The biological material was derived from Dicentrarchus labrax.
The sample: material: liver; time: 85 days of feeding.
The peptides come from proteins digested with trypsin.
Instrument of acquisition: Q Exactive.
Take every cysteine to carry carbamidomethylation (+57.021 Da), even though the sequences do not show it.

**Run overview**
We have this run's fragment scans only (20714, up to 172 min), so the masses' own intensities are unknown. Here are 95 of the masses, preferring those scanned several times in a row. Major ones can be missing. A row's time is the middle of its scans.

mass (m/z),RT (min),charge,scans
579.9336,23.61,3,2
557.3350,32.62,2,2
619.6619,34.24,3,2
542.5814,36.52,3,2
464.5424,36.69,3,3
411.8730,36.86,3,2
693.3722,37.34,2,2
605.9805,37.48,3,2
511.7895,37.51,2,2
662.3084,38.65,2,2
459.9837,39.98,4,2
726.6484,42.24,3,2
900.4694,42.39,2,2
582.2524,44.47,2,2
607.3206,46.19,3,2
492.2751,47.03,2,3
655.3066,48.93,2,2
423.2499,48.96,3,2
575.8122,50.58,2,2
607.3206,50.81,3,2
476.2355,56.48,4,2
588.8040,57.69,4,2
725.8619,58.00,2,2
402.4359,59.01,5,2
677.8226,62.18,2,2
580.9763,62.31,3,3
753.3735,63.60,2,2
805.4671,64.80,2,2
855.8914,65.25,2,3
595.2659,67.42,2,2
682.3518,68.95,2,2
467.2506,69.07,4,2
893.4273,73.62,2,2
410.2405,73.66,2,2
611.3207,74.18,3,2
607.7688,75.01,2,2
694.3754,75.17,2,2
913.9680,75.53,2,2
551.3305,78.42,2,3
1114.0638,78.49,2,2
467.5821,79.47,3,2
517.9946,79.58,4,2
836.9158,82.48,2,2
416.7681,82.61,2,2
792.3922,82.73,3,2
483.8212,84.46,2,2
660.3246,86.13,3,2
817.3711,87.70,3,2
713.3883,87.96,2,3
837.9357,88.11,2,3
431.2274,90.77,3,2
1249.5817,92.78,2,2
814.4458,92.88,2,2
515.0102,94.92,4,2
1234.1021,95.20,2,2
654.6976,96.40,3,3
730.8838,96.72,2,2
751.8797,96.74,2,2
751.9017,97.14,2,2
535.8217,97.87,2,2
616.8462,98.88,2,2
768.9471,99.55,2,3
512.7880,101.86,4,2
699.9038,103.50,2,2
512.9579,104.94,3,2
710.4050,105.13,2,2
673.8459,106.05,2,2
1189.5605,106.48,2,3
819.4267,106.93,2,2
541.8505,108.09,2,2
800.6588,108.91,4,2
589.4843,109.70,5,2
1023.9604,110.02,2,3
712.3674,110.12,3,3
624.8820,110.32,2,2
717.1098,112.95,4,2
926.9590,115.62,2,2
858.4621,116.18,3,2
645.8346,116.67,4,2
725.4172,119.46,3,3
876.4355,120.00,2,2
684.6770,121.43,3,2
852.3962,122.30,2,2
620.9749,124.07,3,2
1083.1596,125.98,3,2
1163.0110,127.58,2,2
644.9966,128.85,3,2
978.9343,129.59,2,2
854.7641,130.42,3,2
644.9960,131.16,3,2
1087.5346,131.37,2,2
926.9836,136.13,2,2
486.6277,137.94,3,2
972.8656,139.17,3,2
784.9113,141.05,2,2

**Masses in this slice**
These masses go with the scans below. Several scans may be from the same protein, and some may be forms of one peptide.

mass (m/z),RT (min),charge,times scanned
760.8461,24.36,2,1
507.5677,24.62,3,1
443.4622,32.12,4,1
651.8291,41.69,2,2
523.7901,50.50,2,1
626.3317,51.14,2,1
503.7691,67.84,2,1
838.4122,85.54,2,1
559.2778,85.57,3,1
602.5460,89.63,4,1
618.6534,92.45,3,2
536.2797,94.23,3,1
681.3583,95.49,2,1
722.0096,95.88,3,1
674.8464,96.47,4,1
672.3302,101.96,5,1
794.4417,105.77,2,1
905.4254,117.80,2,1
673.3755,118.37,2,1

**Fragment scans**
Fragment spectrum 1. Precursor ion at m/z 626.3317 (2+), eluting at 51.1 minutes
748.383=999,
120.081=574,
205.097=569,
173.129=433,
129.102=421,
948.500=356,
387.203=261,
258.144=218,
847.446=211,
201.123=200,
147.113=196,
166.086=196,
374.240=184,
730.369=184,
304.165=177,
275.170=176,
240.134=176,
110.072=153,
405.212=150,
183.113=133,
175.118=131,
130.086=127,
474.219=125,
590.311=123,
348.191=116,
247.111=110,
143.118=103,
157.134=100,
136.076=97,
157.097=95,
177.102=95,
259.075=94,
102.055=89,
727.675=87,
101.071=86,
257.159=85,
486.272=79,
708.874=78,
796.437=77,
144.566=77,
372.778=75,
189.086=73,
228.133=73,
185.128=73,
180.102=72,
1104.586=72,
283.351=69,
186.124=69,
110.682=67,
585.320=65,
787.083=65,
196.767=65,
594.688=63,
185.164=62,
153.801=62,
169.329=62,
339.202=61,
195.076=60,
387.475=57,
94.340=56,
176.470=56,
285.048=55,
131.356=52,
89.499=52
Potential peptides:
#1 FGVTVGTSEVQK 0.99
From: COMM domain containing 7 (commd7, A0A8C4DP08)
Peak annotations:
748.383=999 = y_7,
120.081=574 = imm. F,
205.097=569 = b_2,
173.129=433 = internal VT-CO,
129.102=421 = y_1-H2O,
948.500=356 = y_9,
387.203=261 = b_4-H2O,
258.144=218 = y_2-NH3,
847.446=211 = y_8,
201.123=200 = internal VT,
147.113=196 = y_1,
166.086=196 = ?,
374.240=184 = y_3,
730.369=184 = y_7-H2O,
304.165=177 = b_3,
275.170=176 = y_2,
240.134=176 = ?,
110.072=153 = ?,
405.212=150 = b_4,
183.113=133 = internal VT-H2O,
175.118=131 = ?,
130.086=127 = y_1-NH3,
474.219=125 = ?,
590.311=123 = y_5,
348.191=116 = ?,
247.111=110 = ?,
143.118=103 = ?,
157.134=100 = ?,
136.076=97 = ?,
157.097=95 = internal GV,
177.102=95 = a_2,
259.075=94 = ?,
102.055=89 = imm. E,
727.675=87 = ?,
101.071=86 = imm. Q,
257.159=85 = y_2-H2O,
486.272=79 = b_5-H2O,
708.874=78 = ?,
796.437=77 = ?,
144.566=77 = ?,
372.778=75 = ?,
189.086=73 = internal TS,
228.133=73 = internal VQ,
185.128=73 = ?,
180.102=72 = ?,
1104.586=72 = y_11,
283.351=69 = ?,
186.124=69 = ?,
110.682=67 = ?,
585.320=65 = ?,
787.083=65 = ?,
196.767=65 = ?,
594.688=63 = ?,
185.164=62 = ?,
153.801=62 = ?,
169.329=62 = ?,
339.202=61 = ?,
195.076=60 = ?,
387.475=57 = ?,
94.340=56 = ?,
176.470=56 = ?,
285.048=55 = ?,
131.356=52 = ?,
89.499=52 = ?

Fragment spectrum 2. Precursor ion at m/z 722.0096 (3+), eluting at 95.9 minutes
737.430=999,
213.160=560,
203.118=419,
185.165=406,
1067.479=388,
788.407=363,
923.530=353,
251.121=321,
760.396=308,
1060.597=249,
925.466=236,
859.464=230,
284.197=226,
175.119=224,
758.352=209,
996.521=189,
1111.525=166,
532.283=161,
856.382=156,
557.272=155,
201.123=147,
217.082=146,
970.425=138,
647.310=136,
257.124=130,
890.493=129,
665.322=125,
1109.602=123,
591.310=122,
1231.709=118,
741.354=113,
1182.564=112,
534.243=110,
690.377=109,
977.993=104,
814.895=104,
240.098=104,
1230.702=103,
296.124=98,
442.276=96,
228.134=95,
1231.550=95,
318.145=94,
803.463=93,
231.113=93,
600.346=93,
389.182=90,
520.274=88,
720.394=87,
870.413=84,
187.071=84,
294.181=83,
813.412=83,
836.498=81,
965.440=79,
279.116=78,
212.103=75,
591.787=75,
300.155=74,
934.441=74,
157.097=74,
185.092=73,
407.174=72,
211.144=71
Potential peptides:
#1 FMQQLGEFAGEHGMSAGPLR selected as M+1 0.99
From: COMM domain containing 7 (commd7, A0A8C4DP08)
Peak annotations:
737.430=999 = ?,
213.160=560 = ?,
203.118=419 = ?,
185.165=406 = ?,
1067.479=388 = ?,
788.407=363 = y_8,
923.530=353 = ?,
251.121=321 = a_2,
760.396=308 = ?,
1060.597=249 = ?,
925.466=236 = y_9,
859.464=230 = ?,
284.197=226 = ?,
175.119=224 = y_1,
758.352=209 = y_15²⁺,
996.521=189 = ?,
1111.525=166 = y_11,
532.283=161 = ?,
856.382=156 = ?,
557.272=155 = ?,
201.123=147 = ?,
217.082=146 = ?,
970.425=138 = ?,
647.310=136 = ?,
257.124=130 = ?,
890.493=129 = ?,
665.322=125 = y_13²⁺,
1109.602=123 = ?,
591.310=122 = ?,
1231.709=118 = ?,
741.354=113 = ?,
1182.564=112 = y_12,
534.243=110 = ?,
690.377=109 = ?,
977.993=104 = ?,
814.895=104 = y_16²⁺,
240.098=104 = ?,
1230.702=103 = ?,
296.124=98 = ?,
442.276=96 = y_4,
228.134=95 = ?,
1231.550=95 = ?,
318.145=94 = ?,
803.463=93 = ?,
231.113=93 = ?,
600.346=93 = y_6,
389.182=90 = ?,
520.274=88 = ?,
720.394=87 = ?,
870.413=84 = y_17-NH3²⁺,
187.071=84 = ?,
294.181=83 = ?,
813.412=83 = ?,
836.498=81 = ?,
965.440=79 = ?,
279.116=78 = b_2,
212.103=75 = ?,
591.787=75 = y_12²⁺,
300.155=74 = internal LGE,
934.441=74 = y_18-NH3²⁺,
157.097=74 = ?,
185.092=73 = ?,
407.174=72 = b_3,
211.144=71 = ?

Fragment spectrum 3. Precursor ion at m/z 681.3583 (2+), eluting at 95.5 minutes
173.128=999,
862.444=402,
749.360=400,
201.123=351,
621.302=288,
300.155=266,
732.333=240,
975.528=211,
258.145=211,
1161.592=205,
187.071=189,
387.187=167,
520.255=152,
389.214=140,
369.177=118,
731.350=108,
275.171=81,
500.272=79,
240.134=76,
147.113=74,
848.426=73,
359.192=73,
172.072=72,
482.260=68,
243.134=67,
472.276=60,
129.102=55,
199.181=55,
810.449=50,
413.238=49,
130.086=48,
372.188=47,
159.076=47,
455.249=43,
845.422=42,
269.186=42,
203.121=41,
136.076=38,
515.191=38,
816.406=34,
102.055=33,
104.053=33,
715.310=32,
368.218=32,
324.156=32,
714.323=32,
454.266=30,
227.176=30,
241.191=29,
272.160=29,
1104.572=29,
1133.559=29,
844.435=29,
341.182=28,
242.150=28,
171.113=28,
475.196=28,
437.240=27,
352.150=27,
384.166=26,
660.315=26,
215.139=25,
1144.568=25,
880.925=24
Potential peptides:
#1 SLGELIQTMNGAK 0.99
From: Triosephosphate isomerase (tpi1b, A0A8C4EEL3)
Peak annotations:
173.128=999 = a_2,
862.444=402 = y_8,
749.360=400 = y_7,
201.123=351 = b_2,
621.302=288 = y_6,
300.155=266 = internal LGE,
732.333=240 = y_7-NH3,
975.528=211 = y_9,
258.145=211 = b_3,
1161.592=205 = y_11,
187.071=189 = internal GE,
387.187=167 = b_4,
520.255=152 = y_5,
389.214=140 = y_4,
369.177=118 = b_4-H2O,
731.350=108 = y_7-H2O,
275.171=81 = y_3,
500.272=79 = b_5,
240.134=76 = b_3-H2O,
147.113=74 = y_1,
848.426=73 = ?,
359.192=73 = a_4,
172.072=72 = internal NG,
482.260=68 = b_5-H2O,
243.134=67 = internal EL,
472.276=60 = a_5,
129.102=55 = y_1-H2O,
199.181=55 = internal LI-CO,
810.449=50 = ?,
413.238=49 = internal LGEL,
130.086=48 = y_1-NH3,
372.188=47 = y_4-NH3,
159.076=47 = internal GE-CO,
455.249=43 = ?,
845.422=42 = y_8-NH3,
269.186=42 = ?,
203.121=41 = ?,
136.076=38 = ?,
515.191=38 = ?,
816.406=34 = ?,
102.055=33 = imm. E,
104.053=33 = imm. M,
715.310=32 = ?,
368.218=32 = ?,
324.156=32 = ?,
714.323=32 = ?,
454.266=30 = ?,
227.176=30 = internal LI,
241.191=29 = ?,
272.160=29 = ?,
1104.572=29 = y_10,
1133.559=29 = ?,
844.435=29 = y_8-H2O,
341.182=28 = ?,
242.150=28 = internal IQ,
171.113=28 = internal LG,
475.196=28 = internal QTMN,
437.240=27 = ?,
352.150=27 = ?,
384.166=26 = ?,
660.315=26 = ?,
215.139=25 = internal EL-CO,
1144.568=25 = b_11,
880.925=24 = ?

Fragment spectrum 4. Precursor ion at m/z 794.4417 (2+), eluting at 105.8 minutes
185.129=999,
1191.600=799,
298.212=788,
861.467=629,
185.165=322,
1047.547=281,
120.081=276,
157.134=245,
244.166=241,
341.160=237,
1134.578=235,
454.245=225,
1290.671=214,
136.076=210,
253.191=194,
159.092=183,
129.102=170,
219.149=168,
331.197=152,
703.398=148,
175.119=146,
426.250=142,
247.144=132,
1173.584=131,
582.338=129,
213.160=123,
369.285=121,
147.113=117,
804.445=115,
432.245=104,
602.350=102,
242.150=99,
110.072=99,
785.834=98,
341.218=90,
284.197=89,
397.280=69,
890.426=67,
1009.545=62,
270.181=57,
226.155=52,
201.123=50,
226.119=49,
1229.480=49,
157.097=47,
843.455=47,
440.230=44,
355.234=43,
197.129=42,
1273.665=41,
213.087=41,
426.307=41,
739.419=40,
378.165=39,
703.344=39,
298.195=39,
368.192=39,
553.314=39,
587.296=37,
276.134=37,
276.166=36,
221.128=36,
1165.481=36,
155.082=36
Potential peptides:
#1 LALVGSWGTTGLTSPK 0.99
From: Dysferlin, limb girdle muscular dystrophy 2B (autosomal recessive) (dysf, A0A8C4H4J8)
Peak annotations:
185.129=999 = b_2,
1191.600=799 = y_12,
298.212=788 = b_3,
861.467=629 = y_9,
185.165=322 = internal LV-CO,
1047.547=281 = y_10,
120.081=276 = ?,
157.134=245 = a_2,
244.166=241 = y_2,
341.160=237 = ?,
1134.578=235 = y_11,
454.245=225 = ?,
1290.671=214 = y_13,
136.076=210 = ?,
253.191=194 = ?,
159.092=183 = imm. W,
129.102=170 = y_1-H2O,
219.149=168 = ?,
331.197=152 = y_3,
703.398=148 = y_7,
175.119=146 = ?,
426.250=142 = ?,
247.144=132 = ?,
1173.584=131 = y_12-H2O,
582.338=129 = ?,
213.160=123 = internal LV,
369.285=121 = a_4,
147.113=117 = y_1,
804.445=115 = y_8,
432.245=104 = y_4,
602.350=102 = y_6,
242.150=99 = ?,
110.072=99 = ?,
785.834=98 = ?,
341.218=90 = internal ALVG,
284.197=89 = internal ALV,
397.280=69 = b_4,
890.426=67 = ?,
1009.545=62 = ?,
270.181=57 = internal LVG,
226.155=52 = y_2-H2O,
201.123=50 = ?,
226.119=49 = ?,
1229.480=49 = ?,
157.097=47 = internal VG,
843.455=47 = y_9-H2O,
440.230=44 = ?,
355.234=43 = ?,
197.129=42 = ?,
1273.665=41 = ?,
213.087=41 = ?,
426.307=41 = ?,
739.419=40 = ?,
378.165=39 = ?,
703.344=39 = ?,
298.195=39 = ?,
368.192=39 = ?,
553.314=39 = ?,
587.296=37 = y_12-H2O²⁺,
276.134=37 = ?,
276.166=36 = ?,
221.128=36 = ?,
1165.481=36 = ?,
155.082=36 = ?

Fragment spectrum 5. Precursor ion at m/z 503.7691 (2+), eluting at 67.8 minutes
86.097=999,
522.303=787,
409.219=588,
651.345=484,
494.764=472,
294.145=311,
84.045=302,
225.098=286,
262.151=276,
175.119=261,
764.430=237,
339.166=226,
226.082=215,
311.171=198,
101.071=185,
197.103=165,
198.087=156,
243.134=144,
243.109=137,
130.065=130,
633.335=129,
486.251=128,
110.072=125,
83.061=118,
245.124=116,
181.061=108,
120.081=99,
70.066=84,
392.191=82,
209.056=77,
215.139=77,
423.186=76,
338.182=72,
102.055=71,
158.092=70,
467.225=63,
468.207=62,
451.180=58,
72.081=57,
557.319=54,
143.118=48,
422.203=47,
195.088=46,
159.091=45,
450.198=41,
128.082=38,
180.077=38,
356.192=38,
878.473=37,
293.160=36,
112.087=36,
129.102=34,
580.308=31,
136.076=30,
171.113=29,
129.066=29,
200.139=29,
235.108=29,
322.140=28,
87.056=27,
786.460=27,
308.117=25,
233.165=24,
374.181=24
Potential peptides:
#1 QNLELFSR 0.99
From: Cytochrome P450 2K1 (A0A8C4HX89)
Peak annotations:
86.097=999 = imm. L/I,
522.303=787 = y_4,
409.219=588 = y_3,
651.345=484 = y_5,
494.764=472 = prec-H2O²⁺,
294.145=311 = ?,
84.045=302 = imm. E-H2O,
225.098=286 = b_2-H2O,
262.151=276 = y_2,
175.119=261 = y_1,
764.430=237 = y_6,
339.166=226 = b_3-NH3,
226.082=215 = b_2-NH3,
311.171=198 = ?,
101.071=185 = a_1,
197.103=165 = ?,
198.087=156 = ?,
243.134=144 = internal LE,
243.109=137 = b_2,
130.065=130 = ?,
633.335=129 = y_5-H2O,
486.251=128 = ?,
110.072=125 = ?,
83.061=118 = ?,
245.124=116 = y_2-NH3,
181.061=108 = ?,
120.081=99 = imm. F,
70.066=84 = ?,
392.191=82 = y_3-NH3,
209.056=77 = ?,
215.139=77 = internal LE-CO,
423.186=76 = ?,
338.182=72 = b_3-H2O,
102.055=71 = imm. E,
158.092=70 = y_1-NH3,
467.225=63 = b_4-H2O,
468.207=62 = b_4-NH3,
451.180=58 = ?,
72.081=57 = ?,
557.319=54 = ?,
143.118=48 = ?,
422.203=47 = ?,
195.088=46 = ?,
159.091=45 = ?,
450.198=41 = ?,
128.082=38 = ?,
180.077=38 = ?,
356.192=38 = b_3,
878.473=37 = y_7,
293.160=36 = ?,
112.087=36 = imm. R-NH3,
129.102=34 = ?,
580.308=31 = b_5-H2O,
136.076=30 = ?,
171.113=29 = ?,
129.066=29 = ?,
200.139=29 = ?,
235.108=29 = internal FS,
322.140=28 = ?,
87.056=27 = imm. N,
786.460=27 = ?,
308.117=25 = ?,
233.165=24 = ?,
374.181=24 = ?

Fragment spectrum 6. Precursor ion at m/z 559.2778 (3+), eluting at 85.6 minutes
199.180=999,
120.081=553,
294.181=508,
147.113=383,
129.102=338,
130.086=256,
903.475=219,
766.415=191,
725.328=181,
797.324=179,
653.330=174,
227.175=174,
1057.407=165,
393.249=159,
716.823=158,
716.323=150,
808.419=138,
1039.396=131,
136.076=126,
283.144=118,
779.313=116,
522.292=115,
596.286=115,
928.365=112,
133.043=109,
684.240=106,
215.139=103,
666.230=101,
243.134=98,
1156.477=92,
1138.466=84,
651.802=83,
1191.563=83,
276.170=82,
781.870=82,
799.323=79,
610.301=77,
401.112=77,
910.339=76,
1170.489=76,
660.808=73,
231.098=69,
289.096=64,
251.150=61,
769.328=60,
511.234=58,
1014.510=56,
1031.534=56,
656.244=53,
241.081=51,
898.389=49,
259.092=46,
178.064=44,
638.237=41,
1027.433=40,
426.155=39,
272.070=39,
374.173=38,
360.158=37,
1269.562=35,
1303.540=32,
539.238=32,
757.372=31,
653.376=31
Potential peptides:
#1 IIEECQHLMEVFK 0.99
From: Cytochrome P450 2K1 (A0A8C4HX89)
Peak annotations:
199.180=999 = a_2,
120.081=553 = imm. F,
294.181=508 = y_2,
147.113=383 = y_1,
129.102=338 = y_1-H2O,
130.086=256 = y_1-NH3,
903.475=219 = y_7,
766.415=191 = y_6,
725.328=181 = y_11²⁺,
797.324=179 = ?,
653.330=174 = y_5,
227.175=174 = b_2,
1057.407=165 = ?,
393.249=159 = y_3,
716.823=158 = y_11-H2O²⁺ iso1,
716.323=150 = y_11-H2O²⁺,
808.419=138 = ?,
1039.396=131 = ?,
136.076=126 = ?,
283.144=118 = ?,
779.313=116 = ?,
522.292=115 = y_4,
596.286=115 = y_9²⁺,
928.365=112 = ?,
133.043=109 = imm. C(cam),
684.240=106 = ?,
215.139=103 = internal IE-CO,
666.230=101 = ?,
243.134=98 = internal IE,
1156.477=92 = ?,
1138.466=84 = ?,
651.802=83 = y_10-H2O²⁺,
1191.563=83 = y_9,
276.170=82 = y_2-H2O,
781.870=82 = y_12²⁺,
799.323=79 = ?,
610.301=77 = ?,
401.112=77 = ?,
910.339=76 = ?,
1170.489=76 = ?,
660.808=73 = y_10²⁺,
231.098=69 = internal EE-CO,
289.096=64 = internal CQ,
251.150=61 = internal HL,
769.328=60 = ?,
511.234=58 = internal HLME,
1014.510=56 = y_8-NH3,
1031.534=56 = y_8,
656.244=53 = ?,
241.081=51 = internal EE-H2O,
898.389=49 = ?,
259.092=46 = internal EE,
178.064=44 = ?,
638.237=41 = ?,
1027.433=40 = ?,
426.155=39 = internal CQH,
272.070=39 = ?,
374.173=38 = internal LME,
360.158=37 = internal MEV,
1269.562=35 = ?,
1303.540=32 = ?,
539.238=32 = internal CQHL,
757.372=31 = ?,
653.376=31 = ?

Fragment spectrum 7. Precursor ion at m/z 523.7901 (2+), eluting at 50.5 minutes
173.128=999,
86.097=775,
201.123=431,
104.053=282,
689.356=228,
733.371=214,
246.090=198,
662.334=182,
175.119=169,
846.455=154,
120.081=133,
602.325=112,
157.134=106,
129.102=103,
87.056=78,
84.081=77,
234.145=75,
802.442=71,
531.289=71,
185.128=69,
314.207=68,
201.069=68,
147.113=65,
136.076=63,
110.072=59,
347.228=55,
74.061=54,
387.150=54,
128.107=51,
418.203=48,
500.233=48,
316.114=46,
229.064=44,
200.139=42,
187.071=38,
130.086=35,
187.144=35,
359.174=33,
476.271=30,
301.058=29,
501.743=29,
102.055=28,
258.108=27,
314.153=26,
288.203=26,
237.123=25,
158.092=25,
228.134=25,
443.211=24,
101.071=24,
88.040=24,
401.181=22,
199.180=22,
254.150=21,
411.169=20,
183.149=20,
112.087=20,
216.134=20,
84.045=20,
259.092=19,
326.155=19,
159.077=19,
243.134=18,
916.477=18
Potential peptides:
#1 SILAGEELSK 0.99
From: Elongation factor Ts, mitochondrial (TSFM, A0A8C4DKH0)
Peak annotations:
173.128=999 = a_2,
86.097=775 = imm. L/I,
201.123=431 = b_2,
104.053=282 = ?,
689.356=228 = ?,
733.371=214 = y_7,
246.090=198 = ?,
662.334=182 = y_6,
175.119=169 = ?,
846.455=154 = y_8,
120.081=133 = ?,
602.325=112 = ?,
157.134=106 = internal LA-CO,
129.102=103 = y_1-H2O,
87.056=78 = ?,
84.081=77 = imm. K-NH3,
234.145=75 = y_2,
802.442=71 = ?,
531.289=71 = ?,
185.128=69 = internal LA,
314.207=68 = b_3,
201.069=68 = ?,
147.113=65 = y_1,
136.076=63 = ?,
110.072=59 = ?,
347.228=55 = y_3,
74.061=54 = ?,
387.150=54 = internal AGEE,
128.107=51 = ?,
418.203=48 = ?,
500.233=48 = ?,
316.114=46 = internal GEE,
229.064=44 = ?,
200.139=42 = ?,
187.071=38 = internal GE,
130.086=35 = y_1-NH3,
187.144=35 = ?,
359.174=33 = ?,
476.271=30 = y_4,
301.058=29 = ?,
501.743=29 = ?,
102.055=28 = imm. E,
258.108=27 = internal AGE,
314.153=26 = ?,
288.203=26 = ?,
237.123=25 = ?,
158.092=25 = ?,
228.134=25 = ?,
443.211=24 = ?,
101.071=24 = ?,
88.040=24 = ?,
401.181=22 = ?,
199.180=22 = ?,
254.150=21 = ?,
411.169=20 = ?,
183.149=20 = ?,
112.087=20 = ?,
216.134=20 = y_2-H2O,
84.045=20 = imm. E-H2O,
259.092=19 = internal EE,
326.155=19 = ?,
159.077=19 = internal GE-CO,
243.134=18 = internal EL,
916.477=18 = ?
Another precursor seems to contribute: MNLSAIQDR [z=2] - 175.119 (y_1), 246.090 (b_2), 359.174 (b_3), 418.203 (y_3), 531.289 (y_4), 602.325 (y_5), 689.356 (y_6), 802.442 (y_7), 916.477 (y_8)

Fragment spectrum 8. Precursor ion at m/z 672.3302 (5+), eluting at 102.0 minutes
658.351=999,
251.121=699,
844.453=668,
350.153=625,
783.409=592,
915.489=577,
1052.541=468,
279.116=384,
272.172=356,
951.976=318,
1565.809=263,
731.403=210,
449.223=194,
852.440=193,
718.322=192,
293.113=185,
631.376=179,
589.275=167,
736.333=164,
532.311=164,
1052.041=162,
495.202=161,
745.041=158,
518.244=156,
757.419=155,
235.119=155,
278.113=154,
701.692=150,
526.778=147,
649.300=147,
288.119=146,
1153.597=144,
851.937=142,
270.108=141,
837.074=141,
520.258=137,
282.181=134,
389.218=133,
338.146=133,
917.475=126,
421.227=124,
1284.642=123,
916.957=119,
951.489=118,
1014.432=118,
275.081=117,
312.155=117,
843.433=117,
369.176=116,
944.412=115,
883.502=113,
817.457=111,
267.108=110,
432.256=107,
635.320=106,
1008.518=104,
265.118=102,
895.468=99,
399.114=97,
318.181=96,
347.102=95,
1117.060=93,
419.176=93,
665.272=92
Potential peptides:
#1 MFAVAESLGGYESLAEHPAIMTHASVPEKER 0.99
From: Cystathionine gamma-lyase (cth, A0A8P4GIV2)
Peak annotations:
658.351=999 = y_5,
251.121=699 = a_2,
844.453=668 = y_7,
350.153=625 = b_3,
783.409=592 = y_14²⁺,
915.489=577 = y_8,
1052.541=468 = y_9,
279.116=384 = b_2,
272.172=356 = ?,
951.976=318 = y_17²⁺,
1565.809=263 = y_14,
731.403=210 = ?,
449.223=194 = b_4,
852.440=193 = y_15²⁺ iso1,
718.322=192 = b_7-H2O,
293.113=185 = internal YE,
631.376=179 = ?,
589.275=167 = ?,
736.333=164 = b_7,
532.311=164 = ?,
1052.041=162 = y_19²⁺,
495.202=161 = ?,
745.041=158 = ?,
518.244=156 = ?,
757.419=155 = y_6,
235.119=155 = internal HP,
278.113=154 = internal GGY,
701.692=150 = y_19³⁺,
526.778=147 = y_9²⁺,
649.300=147 = b_6,
288.119=146 = internal AES,
1153.597=144 = y_10,
851.937=142 = y_15²⁺,
270.108=141 = internal AES-H2O,
837.074=141 = y_23³⁺,
520.258=137 = b_5,
282.181=134 = internal PAI,
389.218=133 = internal FAVA,
338.146=133 = internal AEH,
917.475=126 = ?,
421.227=124 = a_4,
1284.642=123 = y_11,
916.957=119 = ?,
951.489=118 = ?,
1014.432=118 = ?,
275.081=117 = ?,
312.155=117 = ?,
843.433=117 = ?,
369.176=116 = ?,
944.412=115 = ?,
883.502=113 = ?,
817.457=111 = ?,
267.108=110 = internal EH,
432.256=107 = y_3,
635.320=106 = ?,
1008.518=104 = y_18²⁺,
265.118=102 = internal YE-CO,
895.468=99 = ?,
399.114=97 = ?,
318.181=96 = internal FAV,
347.102=95 = ?,
1117.060=93 = ?,
419.176=93 = ?,
665.272=92 = ?

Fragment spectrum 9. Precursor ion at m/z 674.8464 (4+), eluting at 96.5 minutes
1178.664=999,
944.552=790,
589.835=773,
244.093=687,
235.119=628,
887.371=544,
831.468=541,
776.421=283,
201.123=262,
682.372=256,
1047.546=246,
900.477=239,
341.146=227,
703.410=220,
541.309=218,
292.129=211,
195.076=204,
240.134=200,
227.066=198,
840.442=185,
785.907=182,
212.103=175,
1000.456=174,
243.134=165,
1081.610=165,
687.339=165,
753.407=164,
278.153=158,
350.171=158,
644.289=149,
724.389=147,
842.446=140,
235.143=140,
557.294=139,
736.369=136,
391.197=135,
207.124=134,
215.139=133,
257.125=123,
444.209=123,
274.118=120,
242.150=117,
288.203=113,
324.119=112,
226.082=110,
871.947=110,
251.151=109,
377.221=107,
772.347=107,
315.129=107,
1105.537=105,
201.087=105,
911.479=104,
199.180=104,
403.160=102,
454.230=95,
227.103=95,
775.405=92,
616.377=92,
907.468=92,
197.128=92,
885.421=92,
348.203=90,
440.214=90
Potential peptides:
#1 DQAEKEADLQQYVPHLQSNTILR 0.99
From: Eukaryotic translation initiation factor 3 subunit A (EIF3A, A0A8C4EDK6)
Peak annotations:
1178.664=999 = y_10,
944.552=790 = y_8,
589.835=773 = y_10²⁺,
244.093=687 = b_2,
235.119=628 = internal PH,
887.371=544 = b_8,
831.468=541 = y_7,
776.421=283 = y_13-NH3²⁺,
201.123=262 = ?,
682.372=256 = ?,
1047.546=246 = ?,
900.477=239 = ?,
341.146=227 = ?,
703.410=220 = y_6,
541.309=218 = y_9²⁺,
292.129=211 = internal QY,
195.076=204 = ?,
240.134=200 = ?,
227.066=198 = b_2-NH3,
840.442=185 = y_14-NH3²⁺,
785.907=182 = ?,
212.103=175 = ?,
1000.456=174 = b_9,
243.134=165 = ?,
1081.610=165 = y_9,
687.339=165 = ?,
753.407=164 = ?,
278.153=158 = ?,
350.171=158 = ?,
644.289=149 = ?,
724.389=147 = ?,
842.446=140 = ?,
235.143=140 = ?,
557.294=139 = ?,
736.369=136 = ?,
391.197=135 = internal QYV,
207.124=134 = internal PH-CO,
215.139=133 = internal TI,
257.125=123 = internal QQ,
444.209=123 = internal KEAD,
274.118=120 = ?,
242.150=117 = internal LQ,
288.203=113 = y_2,
324.119=112 = ?,
226.082=110 = b_2-H2O,
871.947=110 = ?,
251.151=109 = internal HL,
377.221=107 = ?,
772.347=107 = b_7,
315.129=107 = b_3,
1105.537=105 = ?,
201.087=105 = internal AE,
911.479=104 = ?,
199.180=104 = ?,
403.160=102 = ?,
454.230=95 = ?,
227.103=95 = ?,
775.405=92 = ?,
616.377=92 = y_5,
907.468=92 = ?,
197.128=92 = internal VP,
885.421=92 = ?,
348.203=90 = internal PHL,
440.214=90 = ?

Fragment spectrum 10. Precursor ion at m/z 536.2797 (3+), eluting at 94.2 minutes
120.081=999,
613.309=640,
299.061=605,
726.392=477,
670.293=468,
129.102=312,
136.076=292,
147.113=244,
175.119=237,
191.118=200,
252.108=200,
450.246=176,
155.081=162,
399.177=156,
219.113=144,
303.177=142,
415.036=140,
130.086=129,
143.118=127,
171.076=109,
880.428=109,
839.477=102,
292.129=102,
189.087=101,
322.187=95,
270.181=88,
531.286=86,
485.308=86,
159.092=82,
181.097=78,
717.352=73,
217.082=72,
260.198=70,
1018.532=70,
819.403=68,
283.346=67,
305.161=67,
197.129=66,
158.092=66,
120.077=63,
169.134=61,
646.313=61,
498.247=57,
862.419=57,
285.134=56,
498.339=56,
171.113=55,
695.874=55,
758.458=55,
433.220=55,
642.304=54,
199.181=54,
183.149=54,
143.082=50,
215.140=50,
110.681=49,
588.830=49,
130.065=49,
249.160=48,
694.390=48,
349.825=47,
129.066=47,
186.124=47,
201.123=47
Potential peptides:
#1 NHFVDGPLLYQFR selected as M+1 0.99
From: DEP domain containing MTOR-interacting protein (deptor, A0A8C4DXV0)
Peak annotations:
120.081=999 = imm. F,
613.309=640 = y_4,
299.061=605 = ?,
726.392=477 = y_5,
670.293=468 = b_6,
129.102=312 = ?,
136.076=292 = imm. Y,
147.113=244 = ?,
175.119=237 = y_1,
191.118=200 = ?,
252.108=200 = b_2,
450.246=176 = y_3,
155.081=162 = internal GP,
399.177=156 = b_3,
219.113=144 = ?,
303.177=142 = ?,
415.036=140 = ?,
130.086=129 = ?,
143.118=127 = ?,
171.076=109 = ?,
880.428=109 = b_8,
839.477=102 = y_6,
292.129=102 = internal YQ,
189.087=101 = ?,
322.187=95 = y_2,
270.181=88 = ?,
531.286=86 = ?,
485.308=86 = ?,
159.092=82 = ?,
181.097=78 = ?,
717.352=73 = ?,
217.082=72 = ?,
260.198=70 = ?,
1018.532=70 = ?,
819.403=68 = ?,
283.346=67 = ?,
305.161=67 = y_2-NH3,
197.129=66 = ?,
158.092=66 = y_1-NH3,
120.077=63 = ?,
169.134=61 = ?,
646.313=61 = ?,
498.247=57 = b_4,
862.419=57 = b_8-H2O,
285.134=56 = internal HF,
498.339=56 = ?,
171.113=55 = ?,
695.874=55 = ?,
758.458=55 = ?,
433.220=55 = y_3-NH3,
642.304=54 = ?,
199.181=54 = ?,
183.149=54 = ?,
143.082=50 = ?,
215.140=50 = ?,
110.681=49 = ?,
588.830=49 = ?,
130.065=49 = ?,
249.160=48 = ?,
694.390=48 = ?,
349.825=47 = ?,
129.066=47 = ?,
186.124=47 = ?,
201.123=47 = ?

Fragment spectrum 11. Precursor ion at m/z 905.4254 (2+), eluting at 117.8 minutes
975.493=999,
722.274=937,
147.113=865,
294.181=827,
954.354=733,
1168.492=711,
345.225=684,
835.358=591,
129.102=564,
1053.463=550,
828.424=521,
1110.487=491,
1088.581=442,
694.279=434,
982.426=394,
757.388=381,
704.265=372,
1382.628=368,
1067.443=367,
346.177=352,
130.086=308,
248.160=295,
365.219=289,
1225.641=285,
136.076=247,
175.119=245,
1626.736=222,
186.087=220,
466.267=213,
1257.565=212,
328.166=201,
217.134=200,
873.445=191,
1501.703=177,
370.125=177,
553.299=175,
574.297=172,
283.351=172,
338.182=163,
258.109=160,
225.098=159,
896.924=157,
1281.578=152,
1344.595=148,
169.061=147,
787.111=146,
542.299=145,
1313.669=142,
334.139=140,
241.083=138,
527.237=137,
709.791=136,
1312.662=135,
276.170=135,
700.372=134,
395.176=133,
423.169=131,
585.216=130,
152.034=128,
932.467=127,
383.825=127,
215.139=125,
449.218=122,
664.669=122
Potential peptides:
#1 (-17.03)-QEEQSHLFAGFSTAFK 0.99
From: Cystathionine gamma-lyase (cth, A0A8P4GIV2)
Peak annotations:
975.493=999 = y_9,
722.274=937 = b_6,
147.113=865 = y_1,
294.181=827 = y_2,
954.354=733 = ?,
1168.492=711 = ?,
345.225=684 = ?,
835.358=591 = b_7,
129.102=564 = y_1-H2O,
1053.463=550 = b_9,
828.424=521 = y_8,
1110.487=491 = b_10,
1088.581=442 = y_10,
694.279=434 = a_6,
982.426=394 = b_8,
757.388=381 = y_7,
704.265=372 = b_6-H2O,
1382.628=368 = ?,
1067.443=367 = ?,
346.177=352 = ?,
130.086=308 = y_1-NH3,
248.160=295 = ?,
365.219=289 = y_3,
1225.641=285 = y_11,
136.076=247 = ?,
175.119=245 = ?,
1626.736=222 = ?,
186.087=220 = ?,
466.267=213 = y_4,
1257.565=212 = b_11,
328.166=201 = ?,
217.134=200 = ?,
873.445=191 = ?,
1501.703=177 = ?,
370.125=177 = b_3,
553.299=175 = y_5,
574.297=172 = ?,
283.351=172 = ?,
338.182=163 = internal SHL,
258.109=160 = internal EQ,
225.098=159 = internal SH,
896.924=157 = prec-NH3²⁺,
1281.578=152 = ?,
1344.595=148 = b_12,
169.061=147 = ?,
787.111=146 = ?,
542.299=145 = ?,
1313.669=142 = y_12 iso1,
334.139=140 = ?,
241.083=138 = b_2,
527.237=137 = b_9²⁺,
709.791=136 = ?,
1312.662=135 = y_12,
276.170=135 = y_2-H2O,
700.372=134 = y_6,
395.176=133 = ?,
423.169=131 = ?,
585.216=130 = b_5,
152.034=128 = ?,
932.467=127 = ?,
383.825=127 = ?,
215.139=125 = ?,
449.218=122 = ?,
664.669=122 = ?

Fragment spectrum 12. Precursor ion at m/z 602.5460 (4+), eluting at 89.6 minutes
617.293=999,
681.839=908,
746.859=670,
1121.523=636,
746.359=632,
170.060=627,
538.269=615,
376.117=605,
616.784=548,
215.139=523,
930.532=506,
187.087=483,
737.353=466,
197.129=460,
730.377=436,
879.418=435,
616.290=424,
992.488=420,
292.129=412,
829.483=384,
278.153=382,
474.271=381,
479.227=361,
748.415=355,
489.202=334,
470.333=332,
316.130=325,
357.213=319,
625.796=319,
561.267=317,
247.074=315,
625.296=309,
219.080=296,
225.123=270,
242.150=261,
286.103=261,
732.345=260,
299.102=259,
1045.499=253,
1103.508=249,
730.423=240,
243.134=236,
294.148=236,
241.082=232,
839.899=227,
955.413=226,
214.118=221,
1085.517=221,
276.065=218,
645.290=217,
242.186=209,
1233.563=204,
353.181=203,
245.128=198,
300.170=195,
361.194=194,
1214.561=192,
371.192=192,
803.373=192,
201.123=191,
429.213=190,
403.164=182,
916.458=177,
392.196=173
Potential peptides:
#1 IKDMELWELQEEDRISNMK 0.99
From: Eukaryotic translation initiation factor 3 subunit A (EIF3A, A0A8C4EDK6)
Peak annotations:
617.293=999 = b_5,
681.839=908 = y_11²⁺,
746.859=670 = y_12²⁺ iso1,
1121.523=636 = y_9,
746.359=632 = y_12²⁺,
170.060=627 = ?,
538.269=615 = ?,
376.117=605 = internal DME,
616.784=548 = y_10-NH3²⁺,
215.139=523 = ?,
930.532=506 = ?,
187.087=483 = ?,
737.353=466 = y_12-H2O²⁺,
197.129=460 = ?,
730.377=436 = b_6,
879.418=435 = ?,
616.290=424 = y_10-H2O²⁺,
992.488=420 = y_8,
292.129=412 = ?,
829.483=384 = ?,
278.153=382 = y_2,
474.271=381 = ?,
479.227=361 = y_4,
748.415=355 = y_6,
489.202=334 = internal DMEL,
470.333=332 = ?,
316.130=325 = ?,
357.213=319 = b_3,
625.796=319 = y_10²⁺ iso1,
561.267=317 = y_9²⁺,
247.074=315 = ?,
625.296=309 = y_10²⁺,
219.080=296 = ?,
225.123=270 = ?,
242.150=261 = ?,
286.103=261 = ?,
732.345=260 = ?,
299.102=259 = ?,
1045.499=253 = b_8,
1103.508=249 = y_9-H2O,
730.423=240 = ?,
243.134=236 = ?,
294.148=236 = ?,
241.082=232 = ?,
839.899=227 = ?,
955.413=226 = ?,
214.118=221 = ?,
1085.517=221 = ?,
276.065=218 = ?,
645.290=217 = ?,
242.186=209 = b_2,
1233.563=204 = ?,
353.181=203 = internal ELQ-H2O,
245.128=198 = ?,
300.170=195 = ?,
361.194=194 = ?,
1214.561=192 = ?,
371.192=192 = internal ELQ,
803.373=192 = ?,
201.123=191 = ?,
429.213=190 = internal ELW,
403.164=182 = ?,
916.458=177 = b_7,
392.196=173 = y_3

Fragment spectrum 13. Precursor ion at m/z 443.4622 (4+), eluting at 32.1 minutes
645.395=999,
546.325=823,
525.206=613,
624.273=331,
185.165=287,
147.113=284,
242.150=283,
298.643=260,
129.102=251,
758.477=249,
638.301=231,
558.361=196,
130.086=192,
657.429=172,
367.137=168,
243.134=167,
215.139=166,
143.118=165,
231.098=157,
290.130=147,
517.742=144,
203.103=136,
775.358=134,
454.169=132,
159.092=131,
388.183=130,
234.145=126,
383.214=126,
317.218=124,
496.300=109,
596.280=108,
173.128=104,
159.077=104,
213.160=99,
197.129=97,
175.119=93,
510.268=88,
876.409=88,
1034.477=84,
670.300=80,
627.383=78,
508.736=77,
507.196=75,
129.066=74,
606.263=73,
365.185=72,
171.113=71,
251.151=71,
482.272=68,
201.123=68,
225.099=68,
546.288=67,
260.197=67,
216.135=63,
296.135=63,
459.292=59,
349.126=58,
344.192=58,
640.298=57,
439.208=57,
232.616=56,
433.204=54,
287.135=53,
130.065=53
Potential peptides:
#1 ASHNDVIGTTHLCMSK 0.99
From: Dysferlin, limb girdle muscular dystrophy 2B (autosomal recessive) (dysf, A0A8C4H4J8)
Peak annotations:
645.395=999 = ?,
546.325=823 = ?,
525.206=613 = b_5,
624.273=331 = b_6,
185.165=287 = ?,
147.113=284 = y_1,
242.150=283 = ?,
298.643=260 = ?,
129.102=251 = y_1-H2O,
758.477=249 = ?,
638.301=231 = y_5,
558.361=196 = ?,
130.086=192 = y_1-NH3,
657.429=172 = ?,
367.137=168 = internal HND,
243.134=167 = ?,
215.139=166 = ?,
143.118=165 = ?,
231.098=157 = ?,
290.130=147 = ?,
517.742=144 = y_9²⁺,
203.103=136 = ?,
775.358=134 = y_6,
454.169=132 = internal SHND,
159.092=131 = ?,
388.183=130 = y_6²⁺,
234.145=126 = y_2,
383.214=126 = ?,
317.218=124 = ?,
496.300=109 = ?,
596.280=108 = a_6,
173.128=104 = ?,
159.077=104 = b_2,
213.160=99 = ?,
197.129=97 = ?,
175.119=93 = ?,
510.268=88 = ?,
876.409=88 = y_7,
1034.477=84 = y_9,
670.300=80 = ?,
627.383=78 = ?,
508.736=77 = y_9-H2O²⁺,
507.196=75 = b_5-H2O,
129.066=74 = ?,
606.263=73 = b_6-H2O,
365.185=72 = y_3,
171.113=71 = ?,
251.151=71 = ?,
482.272=68 = ?,
201.123=68 = ?,
225.099=68 = ?,
546.288=67 = ?,
260.197=67 = ?,
216.135=63 = y_2-H2O,
296.135=63 = b_3,
459.292=59 = ?,
349.126=58 = ?,
344.192=58 = ?,
640.298=57 = ?,
439.208=57 = prec-NH3⁴⁺,
232.616=56 = ?,
433.204=54 = ?,
287.135=53 = ?,
130.065=53 = ?

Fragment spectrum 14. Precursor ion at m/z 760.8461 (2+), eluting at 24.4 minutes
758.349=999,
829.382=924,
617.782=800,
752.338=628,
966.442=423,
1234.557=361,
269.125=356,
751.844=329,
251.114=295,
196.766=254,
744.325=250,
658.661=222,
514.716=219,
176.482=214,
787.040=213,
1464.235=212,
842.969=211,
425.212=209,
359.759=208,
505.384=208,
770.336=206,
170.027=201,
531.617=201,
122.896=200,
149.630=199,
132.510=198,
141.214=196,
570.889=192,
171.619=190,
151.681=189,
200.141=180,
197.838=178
Potential peptides:
#1 QSAPGNHAGFEYSR 0.90
From: Cystathionine gamma-lyase (cth, A0A8P4GIV2)
Peak annotations:
758.349=999 = y_6,
829.382=924 = y_7,
617.782=800 = y_11²⁺,
752.338=628 = prec-NH3²⁺,
966.442=423 = y_8,
1234.557=361 = y_11,
269.125=356 = b_3-H2O,
751.844=329 = prec-H2O²⁺,
251.114=295 = ?,
196.766=254 = ?,
744.325=250 = ?,
658.661=222 = ?,
514.716=219 = ?,
176.482=214 = ?,
787.040=213 = ?,
1464.235=212 = ?,
842.969=211 = ?,
425.212=209 = y_3,
359.759=208 = ?,
505.384=208 = ?,
770.336=206 = ?,
170.027=201 = ?,
531.617=201 = ?,
122.896=200 = ?,
149.630=199 = ?,
132.510=198 = ?,
141.214=196 = ?,
570.889=192 = ?,
171.619=190 = ?,
151.681=189 = ?,
200.141=180 = ?,
197.838=178 = ?

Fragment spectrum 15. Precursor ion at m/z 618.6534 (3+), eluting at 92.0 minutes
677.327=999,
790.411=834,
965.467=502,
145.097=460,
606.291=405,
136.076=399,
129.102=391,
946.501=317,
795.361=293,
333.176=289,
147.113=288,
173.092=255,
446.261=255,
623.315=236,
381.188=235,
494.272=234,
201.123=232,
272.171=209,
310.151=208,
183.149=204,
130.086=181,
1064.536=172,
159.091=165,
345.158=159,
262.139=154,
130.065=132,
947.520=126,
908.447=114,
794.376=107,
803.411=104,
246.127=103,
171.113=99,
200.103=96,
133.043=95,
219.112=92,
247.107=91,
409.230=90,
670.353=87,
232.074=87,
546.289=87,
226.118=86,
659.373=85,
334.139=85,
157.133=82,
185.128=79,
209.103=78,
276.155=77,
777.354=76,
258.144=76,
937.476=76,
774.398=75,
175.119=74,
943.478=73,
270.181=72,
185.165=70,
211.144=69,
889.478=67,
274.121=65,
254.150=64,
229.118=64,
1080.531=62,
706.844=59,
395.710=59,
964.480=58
Potential peptides:
#1 TAHALEN(+0.98)GLGVIACIGEK 0.95
From: Triosephosphate isomerase (tpi1b, A0A8C4EEL3)
Peak annotations:
677.327=999 = y_6,
790.411=834 = y_7,
965.467=502 = b_10,
145.097=460 = a_2,
606.291=405 = y_5,
136.076=399 = ?,
129.102=391 = y_1-H2O,
946.501=317 = y_9,
795.361=293 = b_8,
333.176=289 = y_3,
147.113=288 = y_1,
173.092=255 = b_2,
446.261=255 = y_4,
623.315=236 = b_6,
381.188=235 = b_4,
494.272=234 = b_5,
201.123=232 = ?,
272.171=209 = ?,
310.151=208 = b_3,
183.149=204 = ?,
130.086=181 = y_1-NH3,
1064.536=172 = b_11,
159.091=165 = ?,
345.158=159 = internal IAC,
262.139=154 = ?,
130.065=132 = ?,
947.520=126 = ?,
908.447=114 = b_9,
794.376=107 = ?,
803.411=104 = ?,
246.127=103 = internal CI-CO,
171.113=99 = internal GL,
200.103=96 = ?,
133.043=95 = imm. C(cam),
219.112=92 = ?,
247.107=91 = ?,
409.230=90 = ?,
670.353=87 = ?,
232.074=87 = internal AC,
546.289=87 = ?,
226.118=86 = ?,
659.373=85 = ?,
334.139=85 = ?,
157.133=82 = internal AL-CO,
185.128=79 = internal AL,
209.103=78 = internal AH,
276.155=77 = y_2,
777.354=76 = b_8-H2O,
258.144=76 = y_2-H2O,
937.476=76 = a_10,
774.398=75 = ?,
175.119=74 = ?,
943.478=73 = ?,
270.181=72 = internal LGV,
185.165=70 = ?,
211.144=69 = ?,
889.478=67 = y_8,
274.121=65 = internal CI,
254.150=64 = ?,
229.118=64 = ?,
1080.531=62 = ?,
706.844=59 = ?,
395.710=59 = y_7²⁺,
964.480=58 = ?

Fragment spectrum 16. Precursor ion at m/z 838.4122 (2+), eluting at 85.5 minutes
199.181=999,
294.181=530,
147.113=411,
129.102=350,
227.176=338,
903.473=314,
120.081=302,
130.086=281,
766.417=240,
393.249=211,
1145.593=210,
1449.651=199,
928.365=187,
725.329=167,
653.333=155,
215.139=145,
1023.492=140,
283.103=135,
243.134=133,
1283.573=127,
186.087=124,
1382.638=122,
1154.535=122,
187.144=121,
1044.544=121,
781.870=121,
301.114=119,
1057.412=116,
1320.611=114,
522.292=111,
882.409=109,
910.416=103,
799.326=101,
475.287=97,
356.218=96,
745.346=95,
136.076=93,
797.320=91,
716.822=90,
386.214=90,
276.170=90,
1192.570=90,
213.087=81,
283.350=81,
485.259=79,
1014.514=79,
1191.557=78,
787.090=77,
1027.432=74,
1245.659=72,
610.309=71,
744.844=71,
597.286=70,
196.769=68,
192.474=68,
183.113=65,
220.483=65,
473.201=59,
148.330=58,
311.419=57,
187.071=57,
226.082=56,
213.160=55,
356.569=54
Same neutral mass as scan 6, at another charge and at about the same time. The peaks in common include scan 6's y_3, y_4, y_5, y_6, y_7, y_9, y_11²⁺ and y_12²⁺.
Potential peptides:
#1 IIEECQHLMEVFK 0.99
From: Cytochrome P450 2K1 (A0A8C4HX89)
Peak annotations:
199.181=999 = a_2,
294.181=530 = y_2,
147.113=411 = y_1,
129.102=350 = y_1-H2O,
227.176=338 = b_2,
903.473=314 = y_7,
120.081=302 = imm. F,
130.086=281 = y_1-NH3,
766.417=240 = y_6,
393.249=211 = y_3,
1145.593=210 = ?,
1449.651=199 = y_11,
928.365=187 = ?,
725.329=167 = y_11²⁺,
653.333=155 = y_5,
215.139=145 = internal IE-CO,
1023.492=140 = b_8,
283.103=135 = ?,
243.134=133 = internal IE,
1283.573=127 = b_10,
186.087=124 = ?,
1382.638=122 = b_11,
1154.535=122 = b_9,
187.144=121 = ?,
1044.544=121 = ?,
781.870=121 = y_12²⁺,
301.114=119 = ?,
1057.412=116 = ?,
1320.611=114 = y_10,
522.292=111 = y_4,
882.409=109 = a_7,
910.416=103 = b_7,
799.326=101 = ?,
475.287=97 = ?,
356.218=96 = b_3,
745.346=95 = ?,
136.076=93 = ?,
797.320=91 = ?,
716.822=90 = y_11-NH3²⁺,
386.214=90 = ?,
276.170=90 = y_2-H2O,
1192.570=90 = y_9 iso1,
213.087=81 = ?,
283.350=81 = ?,
485.259=79 = b_4,
1014.514=79 = y_8-NH3,
1191.557=78 = y_9,
787.090=77 = ?,
1027.432=74 = ?,
1245.659=72 = ?,
610.309=71 = ?,
744.844=71 = ?,
597.286=70 = ?,
196.769=68 = ?,
192.474=68 = ?,
183.113=65 = ?,
220.483=65 = ?,
473.201=59 = ?,
148.330=58 = ?,
311.419=57 = ?,
187.071=57 = ?,
226.082=56 = ?,
213.160=55 = ?,
356.569=54 = ?

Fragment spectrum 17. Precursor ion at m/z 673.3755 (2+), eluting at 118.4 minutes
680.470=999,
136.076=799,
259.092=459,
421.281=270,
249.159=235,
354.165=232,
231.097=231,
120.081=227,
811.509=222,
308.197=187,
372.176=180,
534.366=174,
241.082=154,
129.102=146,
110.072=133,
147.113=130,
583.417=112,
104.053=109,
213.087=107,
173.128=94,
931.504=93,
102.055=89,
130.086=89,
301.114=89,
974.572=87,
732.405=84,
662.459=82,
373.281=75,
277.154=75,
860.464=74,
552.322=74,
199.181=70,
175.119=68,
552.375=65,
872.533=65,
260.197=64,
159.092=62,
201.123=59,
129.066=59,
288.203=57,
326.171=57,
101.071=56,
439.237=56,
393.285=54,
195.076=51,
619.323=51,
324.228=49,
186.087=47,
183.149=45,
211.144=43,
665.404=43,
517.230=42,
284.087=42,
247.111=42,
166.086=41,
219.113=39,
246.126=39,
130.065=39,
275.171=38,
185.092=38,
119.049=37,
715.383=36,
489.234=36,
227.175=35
Potential peptides:
#1 EELYMPPIIIK 0.99
From: Dysferlin, limb girdle muscular dystrophy 2B (autosomal recessive) (dysf, A0A8C4H4J8)
Peak annotations:
680.470=999 = y_6,
136.076=799 = imm. Y,
259.092=459 = b_2,
421.281=270 = internal PPII,
249.159=235 = internal LY-CO,
354.165=232 = b_3-H2O,
231.097=231 = a_2,
120.081=227 = ?,
811.509=222 = y_7,
308.197=187 = internal PPI,
372.176=180 = b_3,
534.366=174 = internal PPIII,
241.082=154 = b_2-H2O,
129.102=146 = y_1-H2O,
110.072=133 = ?,
147.113=130 = y_1,
583.417=112 = y_5,
104.053=109 = imm. M,
213.087=107 = ?,
173.128=94 = ?,
931.504=93 = ?,
102.055=89 = a_1,
130.086=89 = y_1-NH3,
301.114=89 = ?,
974.572=87 = y_8,
732.405=84 = ?,
662.459=82 = ?,
373.281=75 = y_3,
277.154=75 = internal LY,
860.464=74 = ?,
552.322=74 = ?,
199.181=70 = internal II-CO,
175.119=68 = ?,
552.375=65 = ?,
872.533=65 = ?,
260.197=64 = y_2,
159.092=62 = ?,
201.123=59 = ?,
129.066=59 = ?,
288.203=57 = ?,
326.171=57 = ?,
101.071=56 = ?,
439.237=56 = internal MPPI,
393.285=54 = ?,
195.076=51 = ?,
619.323=51 = ?,
324.228=49 = internal PII,
186.087=47 = ?,
183.149=45 = internal PI-CO,
211.144=43 = internal PI,
665.404=43 = ?,
517.230=42 = b_4-H2O,
284.087=42 = ?,
247.111=42 = ?,
166.086=41 = ?,
219.113=39 = ?,
246.126=39 = ?,
130.065=39 = ?,
275.171=38 = ?,
185.092=38 = ?,
119.049=37 = ?,
715.383=36 = ?,
489.234=36 = ?,
227.175=35 = internal II

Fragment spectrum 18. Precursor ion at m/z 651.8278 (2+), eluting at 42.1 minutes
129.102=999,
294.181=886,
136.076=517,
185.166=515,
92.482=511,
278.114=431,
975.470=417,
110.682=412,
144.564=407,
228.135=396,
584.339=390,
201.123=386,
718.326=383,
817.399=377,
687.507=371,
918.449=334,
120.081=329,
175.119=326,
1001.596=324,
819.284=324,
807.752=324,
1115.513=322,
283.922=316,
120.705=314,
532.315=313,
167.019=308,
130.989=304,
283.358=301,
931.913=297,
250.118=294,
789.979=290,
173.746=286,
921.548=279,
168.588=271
Potential peptides:
#1 LDVGTVYNEHR 0.99
From: Dysferlin, limb girdle muscular dystrophy 2B (autosomal recessive) (dysf, A0A8C4H4J8)
Peak annotations:
129.102=999 = ?,
294.181=886 = ?,
136.076=517 = imm. Y,
185.166=515 = ?,
92.482=511 = ?,
278.114=431 = ?,
975.470=417 = y_8,
110.682=412 = ?,
144.564=407 = ?,
228.135=396 = ?,
584.339=390 = ?,
201.123=386 = a_2,
718.326=383 = y_5,
817.399=377 = y_6,
687.507=371 = ?,
918.449=334 = y_7,
120.081=329 = ?,
175.119=326 = y_1,
1001.596=324 = ?,
819.284=324 = ?,
807.752=324 = ?,
1115.513=322 = ?,
283.922=316 = ?,
120.705=314 = ?,
532.315=313 = ?,
167.019=308 = ?,
130.989=304 = ?,
283.358=301 = ?,
931.913=297 = ?,
250.118=294 = ?,
789.979=290 = ?,
173.746=286 = ?,
921.548=279 = ?,
168.588=271 = ?

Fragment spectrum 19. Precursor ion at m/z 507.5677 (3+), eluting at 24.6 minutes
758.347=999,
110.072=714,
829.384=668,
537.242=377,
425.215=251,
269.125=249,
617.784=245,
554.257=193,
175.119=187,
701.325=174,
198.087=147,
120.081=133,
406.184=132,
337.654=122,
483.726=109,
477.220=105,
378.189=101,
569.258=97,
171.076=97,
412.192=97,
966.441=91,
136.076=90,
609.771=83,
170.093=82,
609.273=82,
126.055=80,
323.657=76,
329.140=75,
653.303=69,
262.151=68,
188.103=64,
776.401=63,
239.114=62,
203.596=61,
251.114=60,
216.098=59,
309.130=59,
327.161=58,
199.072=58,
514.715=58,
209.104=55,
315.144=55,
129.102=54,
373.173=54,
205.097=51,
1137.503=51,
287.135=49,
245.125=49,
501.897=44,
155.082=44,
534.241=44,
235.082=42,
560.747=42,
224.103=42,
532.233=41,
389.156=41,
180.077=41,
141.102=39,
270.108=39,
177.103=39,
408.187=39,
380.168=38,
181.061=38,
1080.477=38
Same neutral mass as scan 14, in a different charge state and at about the same time. Shared peaks include that scan's y_3, y_6, y_7, y_8 and y_11²⁺.
Potential peptides:
#1 QSAPGNHAGFEYSR 0.99
From: Cystathionine gamma-lyase (cth, A0A8P4GIV2)
Peak annotations:
758.347=999 = y_6,
110.072=714 = imm. H,
829.384=668 = y_7,
537.242=377 = b_6-H2O,
425.215=251 = y_3,
269.125=249 = b_3-H2O,
617.784=245 = y_11²⁺,
554.257=193 = y_4,
175.119=187 = y_1,
701.325=174 = y_5,
198.087=147 = b_2-H2O,
120.081=133 = imm. F,
406.184=132 = internal PGNH,
337.654=122 = b_7-H2O²⁺,
483.726=109 = y_8²⁺,
477.220=105 = internal PGNHA,
378.189=101 = ?,
569.258=97 = y_10²⁺,
171.076=97 = ?,
412.192=97 = y_11³⁺,
966.441=91 = y_8,
136.076=90 = imm. Y,
609.771=83 = y_11-NH3²⁺ iso1,
170.093=82 = ?,
609.273=82 = y_11-NH3²⁺,
126.055=80 = ?,
323.657=76 = ?,
329.140=75 = ?,
653.303=69 = y_12²⁺,
262.151=68 = y_2,
188.103=64 = a_2,
776.401=63 = ?,
239.114=62 = ?,
203.596=61 = ?,
251.114=60 = ?,
216.098=59 = b_2,
309.130=59 = internal GNH,
327.161=58 = ?,
199.072=58 = b_2-NH3,
514.715=58 = ?,
209.104=55 = internal HA,
315.144=55 = ?,
129.102=54 = ?,
373.173=54 = b_8-H2O²⁺,
205.097=51 = internal GF,
1137.503=51 = y_10,
287.135=49 = b_3,
245.125=49 = y_2-NH3,
501.897=44 = prec-NH3³⁺,
155.082=44 = internal PG,
534.241=44 = internal PGNHAG,
235.082=42 = ?,
560.747=42 = y_10-NH3²⁺,
224.103=42 = ?,
532.233=41 = y_9-NH3²⁺,
389.156=41 = ?,
180.077=41 = ?,
141.102=39 = ?,
270.108=39 = b_3-NH3,
177.103=39 = internal GF-CO,
408.187=39 = y_3-NH3,
380.168=38 = internal GNHA,
181.061=38 = ?,
1080.477=38 = y_9

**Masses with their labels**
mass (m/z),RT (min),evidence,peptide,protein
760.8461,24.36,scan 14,QSAPGNHAGFEYSR,cth
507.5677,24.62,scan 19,QSAPGNHAGFEYSR,cth
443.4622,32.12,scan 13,ASHNDVIGTTHLCMSK,dysf
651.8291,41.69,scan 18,LDVGTVYNEHR,dysf
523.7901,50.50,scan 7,SILAGEELSK,TSFM
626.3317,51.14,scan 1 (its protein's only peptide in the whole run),FGVTVGTSEVQK,commd7 (rests on one peptide)
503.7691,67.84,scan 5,QNLELFSR,Cytochrome P450 2K1 (A0A8C4HX89)
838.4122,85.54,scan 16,IIEECQHLMEVFK,Cytochrome P450 2K1 (A0A8C4HX89)
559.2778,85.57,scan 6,IIEECQHLMEVFK,Cytochrome P450 2K1 (A0A8C4HX89)
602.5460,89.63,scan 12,IKDMELWELQEEDRISNMK,EIF3A
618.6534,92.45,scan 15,TAHALEN(+0.98)GLGVIACIGEK,tpi1b
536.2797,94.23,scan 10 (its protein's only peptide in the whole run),NHFVDGPLLYQFR selected as M+1,deptor (rests on one peptide)
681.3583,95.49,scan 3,SLGELIQTMNGAK,tpi1b
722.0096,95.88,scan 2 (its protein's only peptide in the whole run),FMQQLGEFAGEHGMSAGPLR selected as M+1,commd7 (rests on one peptide)
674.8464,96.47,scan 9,DQAEKEADLQQYVPHLQSNTILR,EIF3A
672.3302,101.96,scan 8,MFAVAESLGGYESLAEHPAIMTHASVPEKER,cth
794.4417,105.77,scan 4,LALVGSWGTTGLTSPK,dysf
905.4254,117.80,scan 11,(-17.03)-QEEQSHLFAGFSTAFK,cth
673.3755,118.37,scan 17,EELYMPPIIIK,dysf

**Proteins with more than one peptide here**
- Scans 1 and 2: 2 peptides of COMM domain containing 7 (commd7, A0A8C4DP08). These scans cover residues 49-68 and 140-151 of its 199 residues.
- Scans 3 and 15: 2 peptides of Triosephosphate isomerase (tpi1b, A0A8C4EEL3). These scans cover residues 19-31 and 112-129 of its 247 residues.
- Scans 4, 13, 17 and 18: 4 peptides of Dysferlin, limb girdle muscular dystrophy 2B (autosomal recessive) (dysf, A0A8C4H4J8). These scans cover residues 323-333, 489-504, 903-918 and 1422-1432 of its 2138 residues.
- Scans 5, 6 and 16: 2 peptides of Cytochrome P450 2K1 (A0A8C4HX89). These scans cover residues 158-170 and 255-262 of its 504 residues.
- Scans 8, 11, 14 and 19: 3 peptides of Cystathionine gamma-lyase (cth, A0A8P4GIV2). These scans cover residues 7-22, 55-68 and 341-371 of its 409 residues.
- Scans 9 and 12: 2 peptides of Eukaryotic translation initiation factor 3 subunit A (EIF3A, A0A8C4EDK6). These scans cover residues 416-438 and 719-737 of its 1242 residues.